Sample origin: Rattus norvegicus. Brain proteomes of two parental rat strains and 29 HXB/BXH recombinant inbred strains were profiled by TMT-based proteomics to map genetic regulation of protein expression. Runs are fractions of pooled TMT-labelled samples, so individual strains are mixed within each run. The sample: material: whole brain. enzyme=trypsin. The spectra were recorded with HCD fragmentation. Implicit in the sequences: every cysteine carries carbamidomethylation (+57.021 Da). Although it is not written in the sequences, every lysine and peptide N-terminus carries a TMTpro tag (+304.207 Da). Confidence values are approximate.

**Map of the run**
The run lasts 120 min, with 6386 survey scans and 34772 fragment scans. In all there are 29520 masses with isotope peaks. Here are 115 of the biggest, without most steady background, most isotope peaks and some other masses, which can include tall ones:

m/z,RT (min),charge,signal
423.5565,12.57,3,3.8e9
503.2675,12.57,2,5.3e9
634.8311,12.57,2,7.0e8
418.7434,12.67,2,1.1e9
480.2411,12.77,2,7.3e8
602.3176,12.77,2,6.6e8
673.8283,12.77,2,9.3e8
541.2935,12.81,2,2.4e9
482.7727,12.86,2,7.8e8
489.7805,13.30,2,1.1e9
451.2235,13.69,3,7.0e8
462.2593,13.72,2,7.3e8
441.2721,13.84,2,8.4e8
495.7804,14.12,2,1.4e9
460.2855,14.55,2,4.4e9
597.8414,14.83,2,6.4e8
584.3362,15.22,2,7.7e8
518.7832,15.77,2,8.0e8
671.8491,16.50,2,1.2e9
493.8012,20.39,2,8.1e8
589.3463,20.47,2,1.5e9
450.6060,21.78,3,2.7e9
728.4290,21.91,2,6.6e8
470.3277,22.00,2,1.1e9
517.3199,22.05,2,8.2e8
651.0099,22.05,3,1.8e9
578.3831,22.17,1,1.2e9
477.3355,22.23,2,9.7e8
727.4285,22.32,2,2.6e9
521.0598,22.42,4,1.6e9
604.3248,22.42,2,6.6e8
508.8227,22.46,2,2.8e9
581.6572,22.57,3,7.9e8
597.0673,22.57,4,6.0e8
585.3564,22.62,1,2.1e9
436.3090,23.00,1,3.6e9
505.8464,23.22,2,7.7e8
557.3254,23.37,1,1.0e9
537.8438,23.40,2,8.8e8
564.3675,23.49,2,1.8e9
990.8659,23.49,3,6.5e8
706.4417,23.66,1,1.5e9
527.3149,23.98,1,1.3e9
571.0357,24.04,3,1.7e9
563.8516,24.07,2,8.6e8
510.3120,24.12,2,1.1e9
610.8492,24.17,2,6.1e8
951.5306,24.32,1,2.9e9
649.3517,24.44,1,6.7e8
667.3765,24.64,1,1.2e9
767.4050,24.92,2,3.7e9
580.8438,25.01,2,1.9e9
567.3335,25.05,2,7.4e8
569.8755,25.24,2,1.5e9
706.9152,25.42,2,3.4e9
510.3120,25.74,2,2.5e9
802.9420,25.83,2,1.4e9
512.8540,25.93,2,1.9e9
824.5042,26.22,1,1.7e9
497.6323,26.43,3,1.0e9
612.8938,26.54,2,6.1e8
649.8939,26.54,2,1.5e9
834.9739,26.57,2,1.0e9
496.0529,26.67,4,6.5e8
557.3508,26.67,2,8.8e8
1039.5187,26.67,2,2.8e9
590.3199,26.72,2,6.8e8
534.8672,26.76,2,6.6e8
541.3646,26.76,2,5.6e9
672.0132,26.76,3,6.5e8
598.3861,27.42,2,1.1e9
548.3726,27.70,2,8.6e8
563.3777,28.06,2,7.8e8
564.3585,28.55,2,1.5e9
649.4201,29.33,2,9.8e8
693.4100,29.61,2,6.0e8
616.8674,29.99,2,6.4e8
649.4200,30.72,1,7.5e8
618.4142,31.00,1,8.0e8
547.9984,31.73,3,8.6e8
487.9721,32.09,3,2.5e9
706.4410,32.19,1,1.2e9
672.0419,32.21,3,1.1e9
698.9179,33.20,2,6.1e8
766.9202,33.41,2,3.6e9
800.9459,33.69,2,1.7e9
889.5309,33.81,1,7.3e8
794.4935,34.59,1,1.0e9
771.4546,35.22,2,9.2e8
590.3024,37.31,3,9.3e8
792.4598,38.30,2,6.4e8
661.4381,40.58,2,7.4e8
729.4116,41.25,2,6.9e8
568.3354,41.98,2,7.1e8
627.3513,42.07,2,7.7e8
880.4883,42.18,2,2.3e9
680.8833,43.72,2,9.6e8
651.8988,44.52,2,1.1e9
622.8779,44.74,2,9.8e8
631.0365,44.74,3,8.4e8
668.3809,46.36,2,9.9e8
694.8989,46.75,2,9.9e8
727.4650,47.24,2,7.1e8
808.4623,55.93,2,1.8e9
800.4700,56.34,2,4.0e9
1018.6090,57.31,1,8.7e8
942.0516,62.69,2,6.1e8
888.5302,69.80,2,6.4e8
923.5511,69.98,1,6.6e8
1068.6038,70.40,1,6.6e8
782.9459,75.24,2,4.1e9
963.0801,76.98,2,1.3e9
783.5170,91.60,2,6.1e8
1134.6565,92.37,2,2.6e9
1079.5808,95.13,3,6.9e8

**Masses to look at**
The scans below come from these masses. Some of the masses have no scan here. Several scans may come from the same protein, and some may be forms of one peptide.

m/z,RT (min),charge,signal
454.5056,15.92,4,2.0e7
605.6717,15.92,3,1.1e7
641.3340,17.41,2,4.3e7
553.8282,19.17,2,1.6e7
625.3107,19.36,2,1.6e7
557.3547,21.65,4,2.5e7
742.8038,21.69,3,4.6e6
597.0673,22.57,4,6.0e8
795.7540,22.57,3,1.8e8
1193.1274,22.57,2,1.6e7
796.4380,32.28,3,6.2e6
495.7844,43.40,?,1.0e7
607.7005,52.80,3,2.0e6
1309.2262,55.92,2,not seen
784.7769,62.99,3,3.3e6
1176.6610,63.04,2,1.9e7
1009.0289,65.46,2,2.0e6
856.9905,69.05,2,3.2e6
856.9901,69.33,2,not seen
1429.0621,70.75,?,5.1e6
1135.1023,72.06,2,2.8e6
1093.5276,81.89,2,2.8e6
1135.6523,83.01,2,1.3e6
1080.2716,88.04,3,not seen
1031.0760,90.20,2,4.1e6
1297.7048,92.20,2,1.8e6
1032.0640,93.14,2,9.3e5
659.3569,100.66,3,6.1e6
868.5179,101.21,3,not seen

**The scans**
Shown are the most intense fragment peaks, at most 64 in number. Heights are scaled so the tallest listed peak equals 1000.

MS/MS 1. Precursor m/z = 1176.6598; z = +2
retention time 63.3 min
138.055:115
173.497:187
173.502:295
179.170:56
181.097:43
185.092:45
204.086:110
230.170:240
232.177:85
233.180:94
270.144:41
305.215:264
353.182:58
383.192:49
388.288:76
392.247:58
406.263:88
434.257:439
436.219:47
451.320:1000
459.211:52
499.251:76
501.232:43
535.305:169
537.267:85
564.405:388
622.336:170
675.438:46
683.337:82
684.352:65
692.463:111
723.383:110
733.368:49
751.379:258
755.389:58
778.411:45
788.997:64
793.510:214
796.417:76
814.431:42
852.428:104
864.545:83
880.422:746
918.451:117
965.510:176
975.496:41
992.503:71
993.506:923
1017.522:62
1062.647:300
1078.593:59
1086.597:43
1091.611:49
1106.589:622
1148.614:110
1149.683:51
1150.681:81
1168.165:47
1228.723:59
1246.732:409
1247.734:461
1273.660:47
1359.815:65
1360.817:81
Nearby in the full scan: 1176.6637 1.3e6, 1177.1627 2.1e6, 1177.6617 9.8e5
Candidate peptides: {"ETSEELLPSPTATQIK": "99%"}
Fragment assignments: {"y1": 451.320, "y2": 564.405, "y3": 692.463, "y4": 793.510, "y5": 864.545, "y7": 1062.647, "y8": 1149.683, "y9": 1246.732, "y10": 1359.815, "b1": 434.257, "b2": 535.305, "b3": 622.336, "b4": 751.379, "b5": 880.422, "b6": 993.506, "b7": 1106.589, "y3-NH3": 675.438, "y9-H2O": 1228.723, "b4-H2O": 733.368, "b6-H2O": 975.496, "a1": 406.263, "a4": 723.383, "a5": 852.428, "a6": 965.510, "a7": 1078.593, "internal PS": 185.092, "internal PTA": 270.144, "internal PSPT": 383.192, "internal SEEL": 459.211, "internal PTATQ": 499.251, "tag ion": 305.215, "y9 isotope": 1247.734, "y10 isotope": 1360.817}

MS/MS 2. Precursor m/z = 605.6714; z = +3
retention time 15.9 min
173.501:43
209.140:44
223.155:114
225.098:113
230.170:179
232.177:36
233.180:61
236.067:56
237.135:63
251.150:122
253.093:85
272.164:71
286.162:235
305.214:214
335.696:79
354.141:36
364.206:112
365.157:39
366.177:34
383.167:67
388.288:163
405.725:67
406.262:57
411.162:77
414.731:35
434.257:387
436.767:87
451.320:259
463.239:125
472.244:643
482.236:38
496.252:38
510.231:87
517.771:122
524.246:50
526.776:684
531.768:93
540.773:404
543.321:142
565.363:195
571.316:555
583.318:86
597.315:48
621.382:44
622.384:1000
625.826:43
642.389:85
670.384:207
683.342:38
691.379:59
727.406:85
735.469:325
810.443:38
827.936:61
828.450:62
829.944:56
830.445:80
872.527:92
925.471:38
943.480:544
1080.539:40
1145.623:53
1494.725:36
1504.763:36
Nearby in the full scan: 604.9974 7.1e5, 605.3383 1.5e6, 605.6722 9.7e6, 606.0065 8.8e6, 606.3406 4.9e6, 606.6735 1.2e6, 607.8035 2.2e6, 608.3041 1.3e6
Candidate peptides: {"EHVGTDHLGNK": "99%"}
Fragment assignments: {"y1": 451.320, "y2": 565.363, "y3": 622.384, "y4": 735.469, "y5": 872.527, "y5 2+": 436.767, "y8": 1145.623, "y10 2+": 691.379, "b1": 434.257, "b2": 571.316, "b2 2+": 286.162, "b3": 670.384, "b3 2+": 335.696, "b4": 727.406, "b4 2+": 364.206, "b5": 828.450, "b5 2+": 414.731, "b6": 943.480, "b6 2+": 472.244, "b7": 1080.539, "b7 2+": 540.773, "b8 2+": 597.315, "b9 2+": 625.826, "b5-H2O": 810.443, "b5-H2O 2+": 405.725, "b6-H2O": 925.471, "b6-H2O 2+": 463.239, "b7-H2O 2+": 531.768, "a1": 406.262, "a2": 543.321, "a3": 642.389, "internal HV-CO": 209.140, "internal HL-CO": 223.155, "internal DH-CO": 225.098, "internal HV": 237.135, "internal HL": 251.150, "internal DH": 253.093, "internal TDH": 354.141, "internal DHL": 366.177, "internal GTDH": 411.162, "tag ion": 305.214}

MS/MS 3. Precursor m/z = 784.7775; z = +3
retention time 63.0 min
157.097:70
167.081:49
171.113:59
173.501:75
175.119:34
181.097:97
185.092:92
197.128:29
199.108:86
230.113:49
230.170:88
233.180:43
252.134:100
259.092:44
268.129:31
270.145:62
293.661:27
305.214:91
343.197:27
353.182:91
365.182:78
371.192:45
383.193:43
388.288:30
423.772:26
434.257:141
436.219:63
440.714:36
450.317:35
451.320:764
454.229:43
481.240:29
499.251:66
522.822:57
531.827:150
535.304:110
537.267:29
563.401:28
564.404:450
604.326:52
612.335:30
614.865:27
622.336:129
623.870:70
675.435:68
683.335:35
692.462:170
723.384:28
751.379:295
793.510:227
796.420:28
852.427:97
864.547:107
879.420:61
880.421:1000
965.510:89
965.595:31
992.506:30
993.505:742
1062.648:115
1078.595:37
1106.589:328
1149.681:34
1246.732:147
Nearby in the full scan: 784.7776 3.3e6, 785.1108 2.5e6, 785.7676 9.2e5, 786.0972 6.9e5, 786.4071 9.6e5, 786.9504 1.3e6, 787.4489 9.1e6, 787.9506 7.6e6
The same neutral mass as scan 1, at another charge and at about the same time. The peaks in common include scan 1's y1, y2, y3, y4, y5, y7, y8 and y9.
Candidate peptides: {"ETSEELLPSPTATQIK": "99%"}
Fragment assignments: {"y1": 451.320, "y2": 564.404, "y3": 692.462, "y4": 793.510, "y5": 864.547, "y6": 965.595, "y7": 1062.648, "y7 2+": 531.827, "y8": 1149.681, "y9": 1246.732, "y9 2+": 623.870, "b1": 434.257, "b2": 535.304, "b3": 622.336, "b4": 751.379, "b5": 880.421, "b6": 993.505, "b7": 1106.589, "y3-NH3": 675.435, "y5-H2O 2+": 423.772, "y7-H2O 2+": 522.822, "y9-H2O 2+": 614.865, "b3-H2O": 604.326, "a4": 723.384, "a5": 852.427, "a6": 965.510, "a7": 1078.595, "internal PS-CO": 157.097, "internal PS-H2O": 167.081, "internal PT-CO": 171.113, "internal PT-H2O": 181.097, "internal PS": 185.092, "internal PT": 199.108, "internal TQ": 230.113, "internal PTA-H2O": 252.134, "internal EE": 259.092, "internal PTA": 270.145, "internal TQI": 343.197, "internal PTAT": 371.192, "internal PSPT": 383.193, "internal PSPTA": 454.229, "internal PTATQ": 499.251, "internal PTATQI": 612.335, "tag ion": 305.214}

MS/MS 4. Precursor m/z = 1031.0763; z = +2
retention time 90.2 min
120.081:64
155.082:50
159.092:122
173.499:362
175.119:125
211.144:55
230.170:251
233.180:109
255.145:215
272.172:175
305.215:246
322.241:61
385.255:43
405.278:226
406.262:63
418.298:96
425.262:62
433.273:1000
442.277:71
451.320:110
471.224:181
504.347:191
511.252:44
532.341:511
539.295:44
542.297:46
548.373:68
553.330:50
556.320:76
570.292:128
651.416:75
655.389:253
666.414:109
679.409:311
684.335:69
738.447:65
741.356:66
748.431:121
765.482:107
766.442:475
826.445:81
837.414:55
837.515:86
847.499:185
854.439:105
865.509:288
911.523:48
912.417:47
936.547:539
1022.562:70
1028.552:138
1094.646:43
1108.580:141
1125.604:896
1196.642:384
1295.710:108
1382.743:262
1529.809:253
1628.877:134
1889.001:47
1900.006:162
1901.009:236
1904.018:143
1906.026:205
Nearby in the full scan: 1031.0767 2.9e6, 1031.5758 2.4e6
Candidate peptides: {"QVFSVAPPFEVNGLPR": "99%"}
Fragment assignments: {"y1": 175.119, "y2": 272.172, "y3": 385.255, "y4": 442.277, "y5": 556.320, "y6": 655.389, "y9": 1028.552, "y10": 1125.604, "y11": 1196.642, "y12": 1295.710, "y13": 1382.743, "y14": 1529.809, "y15": 1628.877, "b1": 433.273, "b2": 532.341, "b3": 679.409, "b4": 766.442, "b5": 865.509, "b6": 936.547, "y2-NH3": 255.145, "y5-NH3": 539.295, "y10-NH3": 1108.580, "b4-H2O": 748.431, "b5-H2O": 847.499, "a1": 405.278, "a2": 504.347, "a3": 651.416, "a4": 738.447, "a5": 837.515, "prec-NH3 2+": 1022.562, "internal LP": 211.144, "internal PPFE": 471.224, "internal PPFEV": 570.292, "internal PPFEVN": 684.335, "immonium F": 120.081, "tag ion": 305.215}

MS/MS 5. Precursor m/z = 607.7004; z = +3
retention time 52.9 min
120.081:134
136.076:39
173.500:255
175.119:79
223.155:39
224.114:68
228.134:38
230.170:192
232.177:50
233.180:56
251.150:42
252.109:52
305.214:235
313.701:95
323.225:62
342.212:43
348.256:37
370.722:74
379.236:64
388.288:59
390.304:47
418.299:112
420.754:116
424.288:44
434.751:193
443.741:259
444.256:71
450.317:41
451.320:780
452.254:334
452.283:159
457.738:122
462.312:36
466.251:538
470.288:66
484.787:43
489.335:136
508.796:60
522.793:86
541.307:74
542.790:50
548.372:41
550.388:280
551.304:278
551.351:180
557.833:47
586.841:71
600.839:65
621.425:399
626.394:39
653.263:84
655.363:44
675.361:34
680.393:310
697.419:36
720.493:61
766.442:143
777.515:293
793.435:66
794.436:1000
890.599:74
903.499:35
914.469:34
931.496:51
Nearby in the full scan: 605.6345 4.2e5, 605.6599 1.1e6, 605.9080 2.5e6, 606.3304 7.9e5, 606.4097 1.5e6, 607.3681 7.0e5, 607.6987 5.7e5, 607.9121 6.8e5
Candidate peptides: {"FVENHLGVAVK": "99%"}
Fragment assignments: {"y1": 451.320, "y2": 550.388, "y3": 621.425, "y4": 720.493, "y5": 777.515, "y6": 890.599, "b1": 452.283, "b2": 551.351, "b3": 680.393, "b4": 794.436, "b5": 931.496, "b5 2+": 466.251, "b6 2+": 522.793, "b7 2+": 551.304, "b8 2+": 600.839, "b5-NH3": 914.469, "b5-NH3 2+": 457.738, "b7-NH3 2+": 542.790, "a1": 424.288, "a4": 766.442, "a5": 903.499, "internal HL-CO": 223.155, "internal NH-CO": 224.114, "internal GVA": 228.134, "internal HL": 251.150, "internal NH": 252.109, "immonium F": 120.081, "tag ion": 305.214}

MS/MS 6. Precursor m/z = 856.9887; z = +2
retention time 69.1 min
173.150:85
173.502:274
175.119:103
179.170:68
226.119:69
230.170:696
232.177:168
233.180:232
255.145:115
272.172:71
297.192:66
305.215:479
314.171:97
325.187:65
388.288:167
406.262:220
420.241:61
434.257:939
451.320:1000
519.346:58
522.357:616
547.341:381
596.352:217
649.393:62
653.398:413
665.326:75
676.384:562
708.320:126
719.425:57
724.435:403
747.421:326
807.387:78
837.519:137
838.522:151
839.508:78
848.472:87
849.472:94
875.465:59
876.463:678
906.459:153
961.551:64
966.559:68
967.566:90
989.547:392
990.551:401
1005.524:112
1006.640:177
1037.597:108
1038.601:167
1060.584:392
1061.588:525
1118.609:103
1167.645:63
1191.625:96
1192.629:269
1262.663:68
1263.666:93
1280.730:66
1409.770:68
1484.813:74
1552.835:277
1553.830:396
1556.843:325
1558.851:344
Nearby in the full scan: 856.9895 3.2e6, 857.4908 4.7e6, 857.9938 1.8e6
Candidate peptides: {"ELEAELAMAK": "99%"}
Fragment assignments: {"y1": 451.320, "y2": 522.357, "y3": 653.398, "y4": 724.435, "y5": 837.519, "y6": 966.559, "y7": 1037.597, "b1": 434.257, "b2": 547.341, "b3": 676.384, "b4": 747.421, "b5": 876.463, "b6": 989.547, "b7": 1060.584, "b8": 1191.625, "b9": 1262.663, "a1": 406.262, "a2": 519.346, "a4": 719.425, "a6": 961.551, "prec-NH3 2+": 848.472, "internal LEA": 314.171, "tag ion": 305.215, "b6 isotope": 990.551, "b9 isotope": 1263.666}

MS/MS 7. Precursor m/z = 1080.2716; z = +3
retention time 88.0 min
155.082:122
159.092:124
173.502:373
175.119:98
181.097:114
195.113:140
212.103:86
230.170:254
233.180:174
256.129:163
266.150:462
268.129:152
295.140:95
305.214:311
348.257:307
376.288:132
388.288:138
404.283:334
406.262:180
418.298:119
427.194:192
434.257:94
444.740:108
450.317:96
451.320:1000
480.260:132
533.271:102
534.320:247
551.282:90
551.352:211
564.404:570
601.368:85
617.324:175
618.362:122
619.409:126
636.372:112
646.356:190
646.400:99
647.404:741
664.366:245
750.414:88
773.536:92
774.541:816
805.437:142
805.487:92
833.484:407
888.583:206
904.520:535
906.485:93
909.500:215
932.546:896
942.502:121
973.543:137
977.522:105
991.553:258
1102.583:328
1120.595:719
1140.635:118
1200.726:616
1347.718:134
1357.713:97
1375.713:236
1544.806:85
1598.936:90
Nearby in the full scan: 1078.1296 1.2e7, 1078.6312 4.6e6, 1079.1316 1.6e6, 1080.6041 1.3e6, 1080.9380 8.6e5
Candidate peptides: {"TQLWASEPGTPPAPTSLPSQNPILK": "99%"}
Fragment assignments: {"y1": 451.320, "y2": 564.404, "y4": 774.541, "y5": 888.583, "y8": 1200.726, "y12": 1598.936, "y15 2+": 932.546, "b1": 406.262, "b2": 534.320, "b3": 647.404, "b4": 833.484, "b5": 904.520, "b6": 991.553, "b7": 1120.595, "b10": 1375.713, "b6-H2O": 973.543, "b7-H2O": 1102.583, "b10-H2O": 1357.713, "a3": 619.409, "a4": 805.487, "a10": 1347.718, "internal PG": 155.082, "internal PP": 195.113, "internal NP": 212.103, "internal PGT": 256.129, "internal PPA": 266.150, "internal PSQN": 427.194, "internal PPAPTS": 551.282, "immonium W": 159.092, "tag ion": 305.214}

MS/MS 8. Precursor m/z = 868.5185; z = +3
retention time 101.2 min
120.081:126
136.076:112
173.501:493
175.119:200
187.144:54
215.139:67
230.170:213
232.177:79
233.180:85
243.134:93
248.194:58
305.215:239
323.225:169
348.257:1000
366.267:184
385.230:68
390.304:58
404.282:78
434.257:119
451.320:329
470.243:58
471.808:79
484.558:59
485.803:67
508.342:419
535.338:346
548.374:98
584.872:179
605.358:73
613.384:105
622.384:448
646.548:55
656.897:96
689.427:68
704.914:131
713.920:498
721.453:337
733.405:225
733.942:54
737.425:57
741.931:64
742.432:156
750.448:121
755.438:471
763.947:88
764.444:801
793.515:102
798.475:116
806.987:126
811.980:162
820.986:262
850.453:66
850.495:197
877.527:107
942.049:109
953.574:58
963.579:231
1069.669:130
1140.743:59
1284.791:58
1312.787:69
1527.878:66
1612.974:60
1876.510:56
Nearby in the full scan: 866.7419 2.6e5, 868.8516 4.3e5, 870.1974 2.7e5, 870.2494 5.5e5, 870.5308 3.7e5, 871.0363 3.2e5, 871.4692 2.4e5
Candidate peptides: {"DRLPLAVVGSNTIIEVNGK": "99%"}
Fragment assignments: {"y1": 451.320, "y2": 508.342, "y3": 622.384, "y4": 721.453, "y5": 850.495, "y6": 963.579, "b3": 689.427, "b6 2+": 485.803, "b7": 1069.669, "b7 2+": 535.338, "b8 2+": 584.872, "b9 2+": 613.384, "b10": 1312.787, "b10 2+": 656.897, "b11 2+": 713.920, "b12": 1527.878, "b12 2+": 764.444, "b13 2+": 820.986, "b14 2+": 877.527, "b15 2+": 942.049, "y3-NH3": 605.358, "b4-NH3 2+": 385.230, "b6-NH3": 953.574, "b11-H2O 2+": 704.914, "b12-H2O 2+": 755.438, "b13-H2O 2+": 811.980, "a10": 1284.791, "internal TI-CO": 187.144, "internal TI": 215.139, "internal IE": 243.134, "tag ion": 305.215}

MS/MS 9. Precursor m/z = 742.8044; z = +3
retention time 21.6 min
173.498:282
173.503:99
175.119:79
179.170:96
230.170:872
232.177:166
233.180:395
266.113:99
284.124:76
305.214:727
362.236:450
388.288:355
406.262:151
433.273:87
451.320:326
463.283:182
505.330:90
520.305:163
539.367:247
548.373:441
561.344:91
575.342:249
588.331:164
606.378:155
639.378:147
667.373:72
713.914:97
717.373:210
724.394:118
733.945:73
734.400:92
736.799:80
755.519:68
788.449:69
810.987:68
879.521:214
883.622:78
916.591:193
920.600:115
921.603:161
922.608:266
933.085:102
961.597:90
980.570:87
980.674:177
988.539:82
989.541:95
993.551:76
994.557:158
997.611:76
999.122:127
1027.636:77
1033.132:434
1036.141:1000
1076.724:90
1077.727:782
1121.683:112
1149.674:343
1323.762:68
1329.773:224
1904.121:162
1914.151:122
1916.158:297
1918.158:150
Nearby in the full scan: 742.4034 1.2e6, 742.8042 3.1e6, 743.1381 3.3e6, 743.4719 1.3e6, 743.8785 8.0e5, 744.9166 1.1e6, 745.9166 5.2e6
Candidate peptides: {"GPEEKPPKK": "98%"}
Fragment assignments: {"y1": 451.320, "y2": 883.622, "y3": 980.674, "y4": 1077.727, "y4 2+": 539.367, "y5 2+": 755.519, "y8 2+": 933.085, "b1": 362.236, "b3": 588.331, "b4": 717.373, "b5": 1149.674, "b5 2+": 575.342, "a5": 1121.683, "prec-H2O 3+": 736.799, "internal PEEK": 788.449, "tag ion": 305.214}

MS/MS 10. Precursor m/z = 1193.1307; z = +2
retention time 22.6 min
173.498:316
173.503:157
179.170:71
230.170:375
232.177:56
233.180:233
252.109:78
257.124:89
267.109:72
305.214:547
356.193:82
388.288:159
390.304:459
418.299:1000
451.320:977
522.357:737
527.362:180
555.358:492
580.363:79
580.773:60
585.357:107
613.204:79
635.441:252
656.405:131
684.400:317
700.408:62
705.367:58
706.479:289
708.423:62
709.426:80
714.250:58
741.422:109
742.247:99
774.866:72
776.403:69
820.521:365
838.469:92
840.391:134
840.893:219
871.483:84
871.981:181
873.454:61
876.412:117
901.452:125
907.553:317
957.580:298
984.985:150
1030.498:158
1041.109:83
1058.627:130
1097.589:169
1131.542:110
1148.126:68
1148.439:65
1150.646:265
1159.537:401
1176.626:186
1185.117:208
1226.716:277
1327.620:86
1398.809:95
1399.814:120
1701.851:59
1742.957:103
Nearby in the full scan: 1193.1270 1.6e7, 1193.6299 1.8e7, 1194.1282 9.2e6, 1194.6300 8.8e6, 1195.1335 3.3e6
Candidate peptides: {"IHEGCEEPATHNALAK": "99%"}
Fragment assignments: {"y1": 451.320, "y2": 522.357, "y3": 635.441, "y4": 706.479, "y5": 820.521, "y6": 957.580, "y7": 1058.627, "y9": 1226.716, "y13": 1701.851, "b1": 418.299, "b2": 555.358, "b3": 684.400, "b4": 741.422, "b5": 901.452, "b6": 1030.498, "b7": 1159.537, "b9": 1327.620, "b12 2+": 840.391, "a1": 390.304, "a2": 527.362, "a3": 656.405, "a5": 873.454, "a7": 1131.542, "internal HN": 252.109, "internal HE": 267.109, "tag ion": 305.214, "b12 2+ isotope": 840.893}

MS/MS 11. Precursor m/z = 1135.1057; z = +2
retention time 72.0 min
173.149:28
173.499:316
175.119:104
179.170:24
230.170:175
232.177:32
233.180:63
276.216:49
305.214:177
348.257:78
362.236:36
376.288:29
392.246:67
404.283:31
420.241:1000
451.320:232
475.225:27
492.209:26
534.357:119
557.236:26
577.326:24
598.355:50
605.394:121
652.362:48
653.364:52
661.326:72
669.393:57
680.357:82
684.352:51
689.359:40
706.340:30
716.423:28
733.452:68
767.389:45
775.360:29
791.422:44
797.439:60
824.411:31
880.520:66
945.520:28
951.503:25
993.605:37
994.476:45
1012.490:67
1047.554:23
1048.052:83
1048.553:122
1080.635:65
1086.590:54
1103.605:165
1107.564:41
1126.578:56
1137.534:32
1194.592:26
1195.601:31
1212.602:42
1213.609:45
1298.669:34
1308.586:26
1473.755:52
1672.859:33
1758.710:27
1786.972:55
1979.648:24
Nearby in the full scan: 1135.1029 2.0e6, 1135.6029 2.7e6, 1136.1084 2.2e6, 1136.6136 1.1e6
Candidate peptides: {"DPYSGSTISLFQAM[Oxidation]K": "99%"}
Fragment assignments: {"y1": 451.320, "y2": 598.355, "y3": 669.393, "b1": 420.241, "b3": 680.357, "b4": 767.389, "b5": 824.411, "b7": 1012.490, "b9": 1212.602, "y2-CH4SO": 534.357, "y3-CH4SO": 605.394, "y4-CH4SO": 733.452, "y5-CH4SO": 880.520, "y6-CH4SO": 993.605, "y7-CH4SO": 1080.635, "b7-H2O": 994.476, "b8-H2O": 1107.564, "b9-H2O": 1194.592, "a1": 392.246, "a3": 652.362, "internal PYSGS": 492.209, "tag ion": 305.214, "b9-H2O isotope": 1195.601, "b9 isotope": 1213.609}

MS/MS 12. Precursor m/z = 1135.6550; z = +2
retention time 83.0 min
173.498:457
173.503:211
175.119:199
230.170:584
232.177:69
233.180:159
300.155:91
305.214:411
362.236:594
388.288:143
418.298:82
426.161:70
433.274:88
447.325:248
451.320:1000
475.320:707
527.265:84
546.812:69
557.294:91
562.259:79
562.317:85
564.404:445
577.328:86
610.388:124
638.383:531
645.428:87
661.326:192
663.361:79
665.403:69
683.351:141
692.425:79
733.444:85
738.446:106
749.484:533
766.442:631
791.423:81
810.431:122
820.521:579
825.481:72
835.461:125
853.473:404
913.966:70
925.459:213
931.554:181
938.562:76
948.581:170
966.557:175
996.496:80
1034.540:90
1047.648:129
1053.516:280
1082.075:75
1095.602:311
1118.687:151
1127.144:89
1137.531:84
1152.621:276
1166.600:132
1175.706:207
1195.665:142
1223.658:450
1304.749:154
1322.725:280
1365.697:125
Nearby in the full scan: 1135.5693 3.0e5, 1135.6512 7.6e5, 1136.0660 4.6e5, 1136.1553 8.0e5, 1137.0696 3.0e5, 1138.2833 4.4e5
Candidate peptides: {"GIYQSLEGAVQAGQLK": "99%"}
Fragment assignments: {"y1": 451.320, "y2": 564.404, "y4": 749.484, "y5": 820.521, "y6": 948.581, "y7": 1047.648, "y8": 1118.687, "y9": 1175.706, "y10": 1304.749, "b1": 362.236, "b2": 475.320, "b3": 638.383, "b4": 766.442, "b5": 853.473, "b6": 966.557, "b7": 1095.602, "b8": 1152.621, "b9": 1223.658, "b10": 1322.725, "y6-NH3": 931.554, "b5-H2O": 835.461, "a2": 447.325, "a3": 610.388, "a4": 738.446, "a5": 825.481, "a6": 938.562, "a9": 1195.665, "prec-NH3 2+": 1127.144, "internal LEG": 300.155, "tag ion": 305.214}

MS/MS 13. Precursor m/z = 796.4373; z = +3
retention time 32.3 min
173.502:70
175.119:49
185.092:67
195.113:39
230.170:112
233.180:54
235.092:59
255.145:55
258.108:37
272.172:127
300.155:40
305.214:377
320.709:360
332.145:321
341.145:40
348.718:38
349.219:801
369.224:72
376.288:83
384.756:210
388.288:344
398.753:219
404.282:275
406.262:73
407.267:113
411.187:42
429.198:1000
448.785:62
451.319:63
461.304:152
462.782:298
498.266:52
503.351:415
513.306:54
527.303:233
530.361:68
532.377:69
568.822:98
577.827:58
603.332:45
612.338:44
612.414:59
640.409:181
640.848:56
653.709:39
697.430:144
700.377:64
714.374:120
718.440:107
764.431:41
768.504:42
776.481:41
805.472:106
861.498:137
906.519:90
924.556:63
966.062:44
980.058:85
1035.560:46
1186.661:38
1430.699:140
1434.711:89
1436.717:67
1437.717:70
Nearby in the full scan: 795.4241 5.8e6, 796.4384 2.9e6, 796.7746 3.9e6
Candidate peptides: {"VVHGVQETSGEVKPPSE": "99%"}
Fragment assignments: {"y2": 235.092, "y3": 332.145, "y4": 429.198, "y5": 861.498, "b1": 404.282, "b2": 503.351, "b3": 640.409, "b3 2+": 320.709, "b4": 697.430, "b4 2+": 349.219, "b5 2+": 398.753, "b6": 924.556, "b6 2+": 462.782, "b7 2+": 527.303, "b8 2+": 577.827, "b11 2+": 714.374, "b13 2+": 980.058, "y4-H2O": 411.187, "b8-H2O 2+": 568.822, "b9-H2O 2+": 612.338, "b10-H2O 2+": 640.848, "a1": 376.288, "a3": 612.414, "internal PS": 185.092, "internal PP": 195.113, "internal QE": 258.108, "internal KP": 530.361, "internal VK": 532.377, "internal GEVK": 718.440, "tag ion": 305.214}

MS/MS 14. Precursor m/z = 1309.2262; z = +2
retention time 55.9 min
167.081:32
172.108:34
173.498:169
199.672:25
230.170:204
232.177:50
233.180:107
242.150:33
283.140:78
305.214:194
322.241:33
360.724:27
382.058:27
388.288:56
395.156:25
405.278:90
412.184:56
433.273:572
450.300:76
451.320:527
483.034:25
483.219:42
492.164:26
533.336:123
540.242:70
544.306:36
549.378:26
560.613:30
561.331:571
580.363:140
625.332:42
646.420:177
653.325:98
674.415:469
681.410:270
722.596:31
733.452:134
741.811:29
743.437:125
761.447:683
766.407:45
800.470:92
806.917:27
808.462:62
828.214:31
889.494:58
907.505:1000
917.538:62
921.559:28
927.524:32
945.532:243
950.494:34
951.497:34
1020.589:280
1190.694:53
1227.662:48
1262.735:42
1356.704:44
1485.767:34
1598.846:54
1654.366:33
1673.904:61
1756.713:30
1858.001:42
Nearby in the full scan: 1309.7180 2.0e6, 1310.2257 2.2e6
Candidate peptides: {"QQLSPSPGQEAGILPETEK": "99%"}
Fragment assignments: {"y1": 451.320, "y2": 580.363, "y3": 681.410, "y5": 907.505, "y6": 1020.589, "y8": 1190.694, "b1": 433.273, "b2": 561.331, "b3": 674.415, "b4": 761.447, "b6": 945.532, "b9": 1227.662, "b10": 1356.704, "y5-H2O": 889.494, "b2-NH3": 544.306, "b4-H2O": 743.437, "b6-H2O": 927.524, "a1": 405.278, "a2": 533.336, "a3": 646.420, "a4": 733.452, "a6": 917.538, "internal QL": 242.150, "internal PGQ": 283.140, "internal PGQE": 412.184, "internal PGQEA": 483.219, "internal PGQEAG": 540.242, "tag ion": 305.214}

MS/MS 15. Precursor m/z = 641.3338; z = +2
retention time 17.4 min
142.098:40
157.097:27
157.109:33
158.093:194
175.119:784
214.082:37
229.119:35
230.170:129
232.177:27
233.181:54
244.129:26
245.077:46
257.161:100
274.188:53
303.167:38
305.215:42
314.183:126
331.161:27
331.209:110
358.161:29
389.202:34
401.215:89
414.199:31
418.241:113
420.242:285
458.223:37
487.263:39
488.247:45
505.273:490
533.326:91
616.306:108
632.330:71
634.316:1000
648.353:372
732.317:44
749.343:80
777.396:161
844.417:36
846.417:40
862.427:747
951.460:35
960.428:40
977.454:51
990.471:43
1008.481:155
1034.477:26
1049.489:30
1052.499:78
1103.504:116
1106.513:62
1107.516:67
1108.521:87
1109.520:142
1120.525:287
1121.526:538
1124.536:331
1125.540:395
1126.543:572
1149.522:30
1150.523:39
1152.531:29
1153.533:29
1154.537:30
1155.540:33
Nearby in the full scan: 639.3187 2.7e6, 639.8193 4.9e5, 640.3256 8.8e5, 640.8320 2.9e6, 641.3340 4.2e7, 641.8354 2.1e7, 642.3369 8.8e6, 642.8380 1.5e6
Candidate peptides: {"DLDESSGVR": "99%"}
Fragment assignments: {"y1": 175.119, "y2": 274.188, "y3": 331.209, "y4": 418.241, "y5": 505.273, "y6": 634.316, "y7": 749.343, "y8": 862.427, "b1": 420.242, "b2": 533.326, "b3": 648.353, "b4": 777.396, "b6": 951.460, "b7": 1008.481, "y1-H2O": 157.109, "y1-NH3": 158.093, "y2-NH3": 257.161, "y3-NH3": 314.183, "y4-NH3": 401.215, "y5-H2O": 487.263, "y5-NH3": 488.247, "y6-H2O": 616.306, "y7-NH3": 732.317, "y8-H2O": 844.417, "b5-H2O": 846.417, "b7-H2O": 990.471, "prec-H2O 2+": 632.330, "internal GV": 157.097, "internal LD": 229.119, "internal SGV": 244.129, "internal DE": 245.077, "internal SSGV": 331.161, "internal LDE": 358.161, "tag ion": 305.215}

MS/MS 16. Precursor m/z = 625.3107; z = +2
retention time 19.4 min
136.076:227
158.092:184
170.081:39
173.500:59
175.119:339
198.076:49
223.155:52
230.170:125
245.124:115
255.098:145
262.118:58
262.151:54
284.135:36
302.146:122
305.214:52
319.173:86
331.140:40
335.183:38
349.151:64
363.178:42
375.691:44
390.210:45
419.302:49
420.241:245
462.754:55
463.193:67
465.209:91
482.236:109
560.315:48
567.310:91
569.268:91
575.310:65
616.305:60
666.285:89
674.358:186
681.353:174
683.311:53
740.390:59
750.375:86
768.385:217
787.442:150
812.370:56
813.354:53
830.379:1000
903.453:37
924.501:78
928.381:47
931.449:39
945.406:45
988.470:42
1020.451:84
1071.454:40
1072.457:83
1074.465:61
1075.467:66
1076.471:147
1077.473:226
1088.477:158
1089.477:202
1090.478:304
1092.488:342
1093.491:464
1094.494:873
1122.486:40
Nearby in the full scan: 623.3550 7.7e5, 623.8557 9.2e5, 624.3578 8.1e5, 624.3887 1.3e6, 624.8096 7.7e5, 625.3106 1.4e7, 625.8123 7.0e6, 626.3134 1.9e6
Candidate peptides: {"DFNSYGSR": "99%"}
Fragment assignments: {"y1": 175.119, "y2": 262.151, "y3": 319.173, "y4": 482.236, "y5": 569.268, "y6": 683.311, "y7": 830.379, "b1": 420.241, "b2": 567.310, "b3": 681.353, "b4": 768.385, "b5": 931.449, "b6": 988.470, "y1-NH3": 158.092, "y2-NH3": 245.124, "y3-NH3": 302.146, "y4-NH3": 465.209, "y6-NH3": 666.285, "y7-H2O": 812.370, "y7-NH3": 813.354, "b4-H2O": 750.375, "a4": 740.390, "a5": 903.453, "prec-H2O 2+": 616.305, "internal FN": 262.118, "internal FNS-H2O": 331.140, "internal FNS": 349.151, "immonium Y": 136.076, "tag ion": 305.214}

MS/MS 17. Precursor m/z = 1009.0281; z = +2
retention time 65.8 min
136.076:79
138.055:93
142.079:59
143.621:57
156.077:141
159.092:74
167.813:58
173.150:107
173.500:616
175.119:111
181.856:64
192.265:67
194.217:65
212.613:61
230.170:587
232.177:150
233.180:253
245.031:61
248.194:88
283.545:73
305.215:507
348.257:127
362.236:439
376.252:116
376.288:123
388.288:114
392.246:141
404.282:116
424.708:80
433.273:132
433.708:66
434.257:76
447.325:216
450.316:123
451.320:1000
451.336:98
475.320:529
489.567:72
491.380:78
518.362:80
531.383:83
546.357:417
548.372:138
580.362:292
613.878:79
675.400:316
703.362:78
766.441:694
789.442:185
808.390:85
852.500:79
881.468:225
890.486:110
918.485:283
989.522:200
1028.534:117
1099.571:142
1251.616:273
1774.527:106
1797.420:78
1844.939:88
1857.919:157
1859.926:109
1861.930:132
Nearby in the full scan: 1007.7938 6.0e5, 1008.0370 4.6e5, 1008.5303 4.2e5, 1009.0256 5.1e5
Candidate peptides: {"GIAENEAFDWEK": "99%"}
Fragment assignments: {"y1": 451.320, "y2": 580.362, "y3": 766.441, "y4": 881.468, "y5": 1028.534, "y6": 1099.571, "b1": 362.236, "b2": 475.320, "b3": 546.357, "b4": 675.400, "b5": 789.442, "b6": 918.485, "b7": 989.522, "b9": 1251.616, "a2": 447.325, "a3": 518.362, "a6": 890.486, "immonium W": 159.092, "tag ion": 305.215}

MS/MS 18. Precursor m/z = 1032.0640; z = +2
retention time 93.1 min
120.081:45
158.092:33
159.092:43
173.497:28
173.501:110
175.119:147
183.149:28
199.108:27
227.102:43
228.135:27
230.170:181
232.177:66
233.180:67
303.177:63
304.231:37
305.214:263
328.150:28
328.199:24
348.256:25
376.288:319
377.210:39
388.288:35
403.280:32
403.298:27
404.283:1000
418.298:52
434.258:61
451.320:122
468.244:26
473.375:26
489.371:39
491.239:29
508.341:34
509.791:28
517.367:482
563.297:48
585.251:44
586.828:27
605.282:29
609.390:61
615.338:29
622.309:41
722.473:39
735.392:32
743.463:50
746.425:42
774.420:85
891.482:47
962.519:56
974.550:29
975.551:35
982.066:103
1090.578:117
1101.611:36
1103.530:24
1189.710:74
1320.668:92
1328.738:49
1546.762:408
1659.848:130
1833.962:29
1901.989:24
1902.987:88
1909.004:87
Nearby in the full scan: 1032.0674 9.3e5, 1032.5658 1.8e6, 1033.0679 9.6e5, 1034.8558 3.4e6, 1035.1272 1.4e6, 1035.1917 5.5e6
Candidate peptides: {"VIPETEQAGVLNWFR": "99%"}
Fragment assignments: {"y1": 175.119, "y4": 622.309, "y5": 735.392, "y7": 891.482, "y8": 962.519, "y9": 1090.578, "y11": 1320.668, "y13": 1546.762, "y14": 1659.848, "b1": 404.283, "b2": 517.367, "b4": 743.463, "b7": 1101.611, "b10": 1328.738, "y1-NH3": 158.092, "y3-NH3": 491.239, "y4-NH3": 605.282, "a1": 376.288, "a2": 489.371, "internal PE-CO": 199.108, "internal PE": 227.102, "internal LN": 228.135, "internal PET": 328.150, "internal PETEQ": 585.251, "immonium F": 120.081, "immonium W": 159.092, "tag ion": 305.214}

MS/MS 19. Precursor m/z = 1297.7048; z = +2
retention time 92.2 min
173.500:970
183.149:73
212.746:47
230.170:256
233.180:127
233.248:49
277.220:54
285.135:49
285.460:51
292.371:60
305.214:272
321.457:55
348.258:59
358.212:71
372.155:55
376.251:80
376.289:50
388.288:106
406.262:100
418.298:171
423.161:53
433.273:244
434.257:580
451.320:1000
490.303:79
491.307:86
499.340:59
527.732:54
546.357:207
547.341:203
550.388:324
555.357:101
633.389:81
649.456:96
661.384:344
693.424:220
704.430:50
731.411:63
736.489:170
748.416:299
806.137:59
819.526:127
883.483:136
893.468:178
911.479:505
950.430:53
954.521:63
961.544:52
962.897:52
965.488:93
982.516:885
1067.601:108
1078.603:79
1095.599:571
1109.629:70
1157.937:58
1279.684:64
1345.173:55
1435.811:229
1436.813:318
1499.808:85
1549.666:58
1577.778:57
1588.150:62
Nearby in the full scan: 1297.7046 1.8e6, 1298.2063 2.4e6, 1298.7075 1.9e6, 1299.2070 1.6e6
Candidate peptides: {"ELNSYAIPFLGSDM[Oxidation]SVVK": "99%"}
Fragment assignments: {"y1": 451.320, "y2": 550.388, "y3": 649.456, "y4": 736.489, "y11": 1499.808, "b1": 434.257, "b2": 547.341, "b3": 661.384, "b4": 748.416, "b5": 911.479, "b6": 982.516, "b7": 1095.599, "y5-CH4SO": 819.526, "y8-CH4SO": 1078.603, "y11-CH4SO": 1435.811, "b5-H2O": 893.468, "b6-NH3": 965.488, "a1": 406.262, "a3": 633.389, "a5": 883.483, "a6": 954.521, "a7": 1067.601, "internal IPF": 358.212, "tag ion": 305.214, "y11-CH4SO isotope": 1436.813}

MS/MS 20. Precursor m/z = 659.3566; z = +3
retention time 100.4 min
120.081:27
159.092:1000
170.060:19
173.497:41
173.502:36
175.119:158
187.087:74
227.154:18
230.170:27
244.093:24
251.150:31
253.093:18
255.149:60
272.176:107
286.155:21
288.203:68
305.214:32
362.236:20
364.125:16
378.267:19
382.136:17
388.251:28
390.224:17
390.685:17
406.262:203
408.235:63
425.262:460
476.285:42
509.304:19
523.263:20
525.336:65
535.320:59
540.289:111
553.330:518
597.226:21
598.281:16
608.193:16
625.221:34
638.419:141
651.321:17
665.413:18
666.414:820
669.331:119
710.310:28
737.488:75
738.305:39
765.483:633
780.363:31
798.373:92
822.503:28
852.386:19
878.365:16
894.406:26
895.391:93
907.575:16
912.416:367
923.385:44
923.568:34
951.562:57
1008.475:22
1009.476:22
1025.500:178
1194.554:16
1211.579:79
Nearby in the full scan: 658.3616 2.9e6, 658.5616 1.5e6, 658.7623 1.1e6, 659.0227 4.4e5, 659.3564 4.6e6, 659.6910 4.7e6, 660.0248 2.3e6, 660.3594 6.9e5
Candidate peptides: {"TFLVWINEEDHLR": "99%"}
Fragment assignments: {"y1": 175.119, "y2": 288.203, "y3": 425.262, "y4": 540.289, "y5": 669.331, "y6": 798.373, "y7": 912.416, "y8": 1025.500, "y9": 1211.579, "b1": 406.262, "b2": 553.330, "b3": 666.414, "b4": 765.483, "b5": 951.562, "y3-NH3": 408.235, "y4-NH3": 523.263, "y5-H2O": 651.321, "y6-H2O": 780.363, "y6-H2O 2+": 390.685, "y7-H2O": 894.406, "y7-NH3": 895.391, "y8-NH3": 1008.475, "y9-NH3": 1194.554, "b2-H2O": 535.320, "a1": 378.267, "a2": 525.336, "a3": 638.419, "a4": 737.488, "a5": 923.568, "internal NE": 244.093, "internal HL": 251.150, "internal DH": 253.093, "internal VW": 286.155, "internal EDH-H2O": 364.125, "internal EDH": 382.136, "immonium F": 120.081, "immonium W": 159.092, "tag ion": 305.214, "y8-NH3 isotope": 1009.476}

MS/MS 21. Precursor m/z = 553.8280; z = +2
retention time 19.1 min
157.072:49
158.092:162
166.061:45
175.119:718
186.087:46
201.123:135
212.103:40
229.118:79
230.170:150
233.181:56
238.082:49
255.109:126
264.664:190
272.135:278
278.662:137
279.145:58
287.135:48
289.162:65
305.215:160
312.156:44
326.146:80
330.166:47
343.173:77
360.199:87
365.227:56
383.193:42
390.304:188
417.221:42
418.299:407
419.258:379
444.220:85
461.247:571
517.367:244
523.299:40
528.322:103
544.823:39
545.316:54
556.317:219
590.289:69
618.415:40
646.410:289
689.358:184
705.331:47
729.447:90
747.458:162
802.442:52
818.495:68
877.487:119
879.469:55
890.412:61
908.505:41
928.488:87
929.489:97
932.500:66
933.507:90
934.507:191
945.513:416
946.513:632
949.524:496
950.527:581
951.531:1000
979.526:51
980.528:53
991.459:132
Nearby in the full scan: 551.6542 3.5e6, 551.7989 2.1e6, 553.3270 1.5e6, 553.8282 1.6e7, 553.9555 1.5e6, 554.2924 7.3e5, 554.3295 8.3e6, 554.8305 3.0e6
Candidate peptides: {"IVETANR": "99%"}
Fragment assignments: {"y1": 175.119, "y2": 289.162, "y3": 360.199, "y4": 461.247, "y5": 590.289, "y6": 689.358, "b1": 418.299, "b2": 517.367, "b3": 646.410, "b4": 747.458, "b5": 818.495, "y1-NH3": 158.092, "y2-NH3": 272.135, "y3-NH3": 343.173, "y4-NH3": 444.220, "y5-NH3 2+": 287.135, "b4-H2O": 729.447, "a1": 390.304, "a3": 618.415, "prec-H2O 2+": 544.823, "prec-NH3 2+": 545.316, "internal VET-H2O": 312.156, "internal VET": 330.166, "tag ion": 305.215}

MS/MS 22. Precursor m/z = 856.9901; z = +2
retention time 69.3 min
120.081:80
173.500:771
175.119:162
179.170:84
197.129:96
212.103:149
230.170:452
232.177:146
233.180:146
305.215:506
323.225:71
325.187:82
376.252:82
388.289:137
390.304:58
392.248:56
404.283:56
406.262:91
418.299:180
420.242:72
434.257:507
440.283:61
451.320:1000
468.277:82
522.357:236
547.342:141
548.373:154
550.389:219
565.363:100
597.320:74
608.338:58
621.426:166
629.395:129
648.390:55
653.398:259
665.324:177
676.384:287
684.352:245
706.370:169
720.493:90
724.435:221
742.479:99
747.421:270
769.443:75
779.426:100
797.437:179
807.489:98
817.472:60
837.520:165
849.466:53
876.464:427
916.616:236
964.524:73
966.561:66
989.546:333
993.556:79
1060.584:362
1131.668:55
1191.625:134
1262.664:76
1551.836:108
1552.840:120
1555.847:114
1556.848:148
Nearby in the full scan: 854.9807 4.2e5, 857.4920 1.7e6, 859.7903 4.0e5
The same precursor as scan 6 and at about the same time. Shared peaks include that scan's b8, b9, y1, y2, y3, y4, y5 and y6.
Candidate peptides: {"ELEAELAMAK": "99%"}
Fragment assignments: {"y1": 451.320, "y2": 522.357, "y3": 653.398, "y4": 724.435, "y5": 837.520, "y6": 966.561, "b1": 434.257, "b2": 547.342, "b3": 676.384, "b4": 747.421, "b5": 876.464, "b6": 989.546, "b7": 1060.584, "b8": 1191.625, "b9": 1262.664, "a1": 406.262, "a3": 648.390, "tag ion": 305.215}

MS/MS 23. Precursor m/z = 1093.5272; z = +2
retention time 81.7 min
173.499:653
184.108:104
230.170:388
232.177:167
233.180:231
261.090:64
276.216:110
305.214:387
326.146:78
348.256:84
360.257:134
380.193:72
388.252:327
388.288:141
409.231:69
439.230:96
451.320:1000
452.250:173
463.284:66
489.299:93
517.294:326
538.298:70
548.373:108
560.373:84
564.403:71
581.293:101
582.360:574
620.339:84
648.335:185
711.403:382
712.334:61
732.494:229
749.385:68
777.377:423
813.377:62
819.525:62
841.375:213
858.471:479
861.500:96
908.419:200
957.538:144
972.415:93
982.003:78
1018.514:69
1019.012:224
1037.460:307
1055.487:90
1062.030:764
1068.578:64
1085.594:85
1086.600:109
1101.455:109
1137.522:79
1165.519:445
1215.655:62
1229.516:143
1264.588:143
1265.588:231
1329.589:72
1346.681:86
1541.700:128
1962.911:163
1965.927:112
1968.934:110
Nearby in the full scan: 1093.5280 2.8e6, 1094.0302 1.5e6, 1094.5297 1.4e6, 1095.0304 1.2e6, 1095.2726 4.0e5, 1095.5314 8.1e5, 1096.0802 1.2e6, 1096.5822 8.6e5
Candidate peptides: {"M[Oxidation]EMEMEQVFEMK": "99%"}
Fragment assignments: {"y1": 451.320, "y2": 582.360, "y3": 711.403, "y4": 858.471, "y5": 957.538, "y6": 1085.594, "b1": 452.250, "b2": 581.293, "b3": 712.334, "b4": 841.375, "b5": 972.415, "b6": 1101.455, "b7": 1229.516, "y6-NH3": 1068.578, "b2-CH4SO": 517.294, "b3-CH4SO": 648.335, "b4-CH4SO": 777.377, "b5-CH4SO": 908.419, "b6-CH4SO": 1037.460, "b7-CH4SO": 1165.519, "b8-CH4SO": 1264.588, "a4": 813.377, "tag ion": 305.214, "y6 isotope": 1086.600}

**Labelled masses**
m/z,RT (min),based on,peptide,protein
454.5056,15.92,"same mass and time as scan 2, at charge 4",EHVGTDHLGNK,Ndufaf2
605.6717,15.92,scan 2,EHVGTDHLGNK,Ndufaf2
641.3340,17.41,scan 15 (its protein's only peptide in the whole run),DLDESSGVR,Kcmf1 (rests on one peptide)
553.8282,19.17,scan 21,IVETANR,Ndufaf2
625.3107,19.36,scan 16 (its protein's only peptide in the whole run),DFNSYGSR,Aco1 (rests on one peptide)
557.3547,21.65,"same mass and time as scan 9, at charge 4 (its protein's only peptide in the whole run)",GPEEKPPKK,Psip1 (rests on one peptide)
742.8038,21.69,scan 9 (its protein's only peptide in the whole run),GPEEKPPKK,Psip1 (rests on one peptide)
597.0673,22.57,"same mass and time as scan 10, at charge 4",IHEGCEEPATHNALAK,Cltc
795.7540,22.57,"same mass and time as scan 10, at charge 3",IHEGCEEPATHNALAK,Cltc
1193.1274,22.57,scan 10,IHEGCEEPATHNALAK,Cltc
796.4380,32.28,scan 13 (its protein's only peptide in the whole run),VVHGVQETSGEVKPPSE,C17h5orf24 (rests on one peptide)
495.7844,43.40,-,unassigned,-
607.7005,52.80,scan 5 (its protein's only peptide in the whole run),FVENHLGVAVK,Adss1 (rests on one peptide)
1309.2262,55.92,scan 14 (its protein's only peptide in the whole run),QQLSPSPGQEAGILPETEK,Cpeb4 (rests on one peptide)
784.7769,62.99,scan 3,ETSEELLPSPTATQIK,Ndufaf2
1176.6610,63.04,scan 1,ETSEELLPSPTATQIK,Ndufaf2
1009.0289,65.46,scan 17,GIAENEAFDWEK,Ttbk1
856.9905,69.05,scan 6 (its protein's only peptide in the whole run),ELEAELAMAK,Kazn (rests on one peptide)
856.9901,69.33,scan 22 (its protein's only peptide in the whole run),ELEAELAMAK,Kazn (rests on one peptide)
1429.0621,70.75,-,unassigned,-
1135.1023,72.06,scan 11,DPYSGSTISLFQAM[Oxidation]K,Plec
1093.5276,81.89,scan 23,M[Oxidation]EMEMEQVFEMK,Septin7
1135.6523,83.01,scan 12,GIYQSLEGAVQAGQLK,Plec
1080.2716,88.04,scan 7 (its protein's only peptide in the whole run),TQLWASEPGTPPAPTSLPSQNPILK,Srrt (rests on one peptide)
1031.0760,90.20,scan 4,QVFSVAPPFEVNGLPR,Ttbk1
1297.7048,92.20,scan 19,ELNSYAIPFLGSDM[Oxidation]SVVK,Sccpdh
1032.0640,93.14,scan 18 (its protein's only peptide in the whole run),VIPETEQAGVLNWFR,Mfsd5 (rests on one peptide)
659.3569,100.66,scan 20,TFLVWINEEDHLR,Ckb
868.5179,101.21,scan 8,DRLPLAVVGSNTIIEVNGK,Septin7

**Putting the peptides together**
- Scans 1, 2, 3 and 21: 3 peptides of RGD1560158 (Predicted), isoform CRA_b (Ndufaf2, A6I5J8). These scans cover residues 21-31, 51-57 and 114-129 of its 166 residues.
- Scans 4 and 17: 2 peptides of non-specific serine/threonine protein kinase (Ttbk1, A0A8I5ZQS3). These scans cover residues 301-312 and 756-771 of its 1400 residues.
- Scans 8 and 23: 2 peptides of Septin-7 (Septin7, Q9WVC0). These scans cover residues 241-259 and 352-363 of its 436 residues.
- Scans 11 and 12: 2 peptides of Plectin (Plec, P30427). These scans cover residues 484-499 and 3578-3592 of its 4687 residues.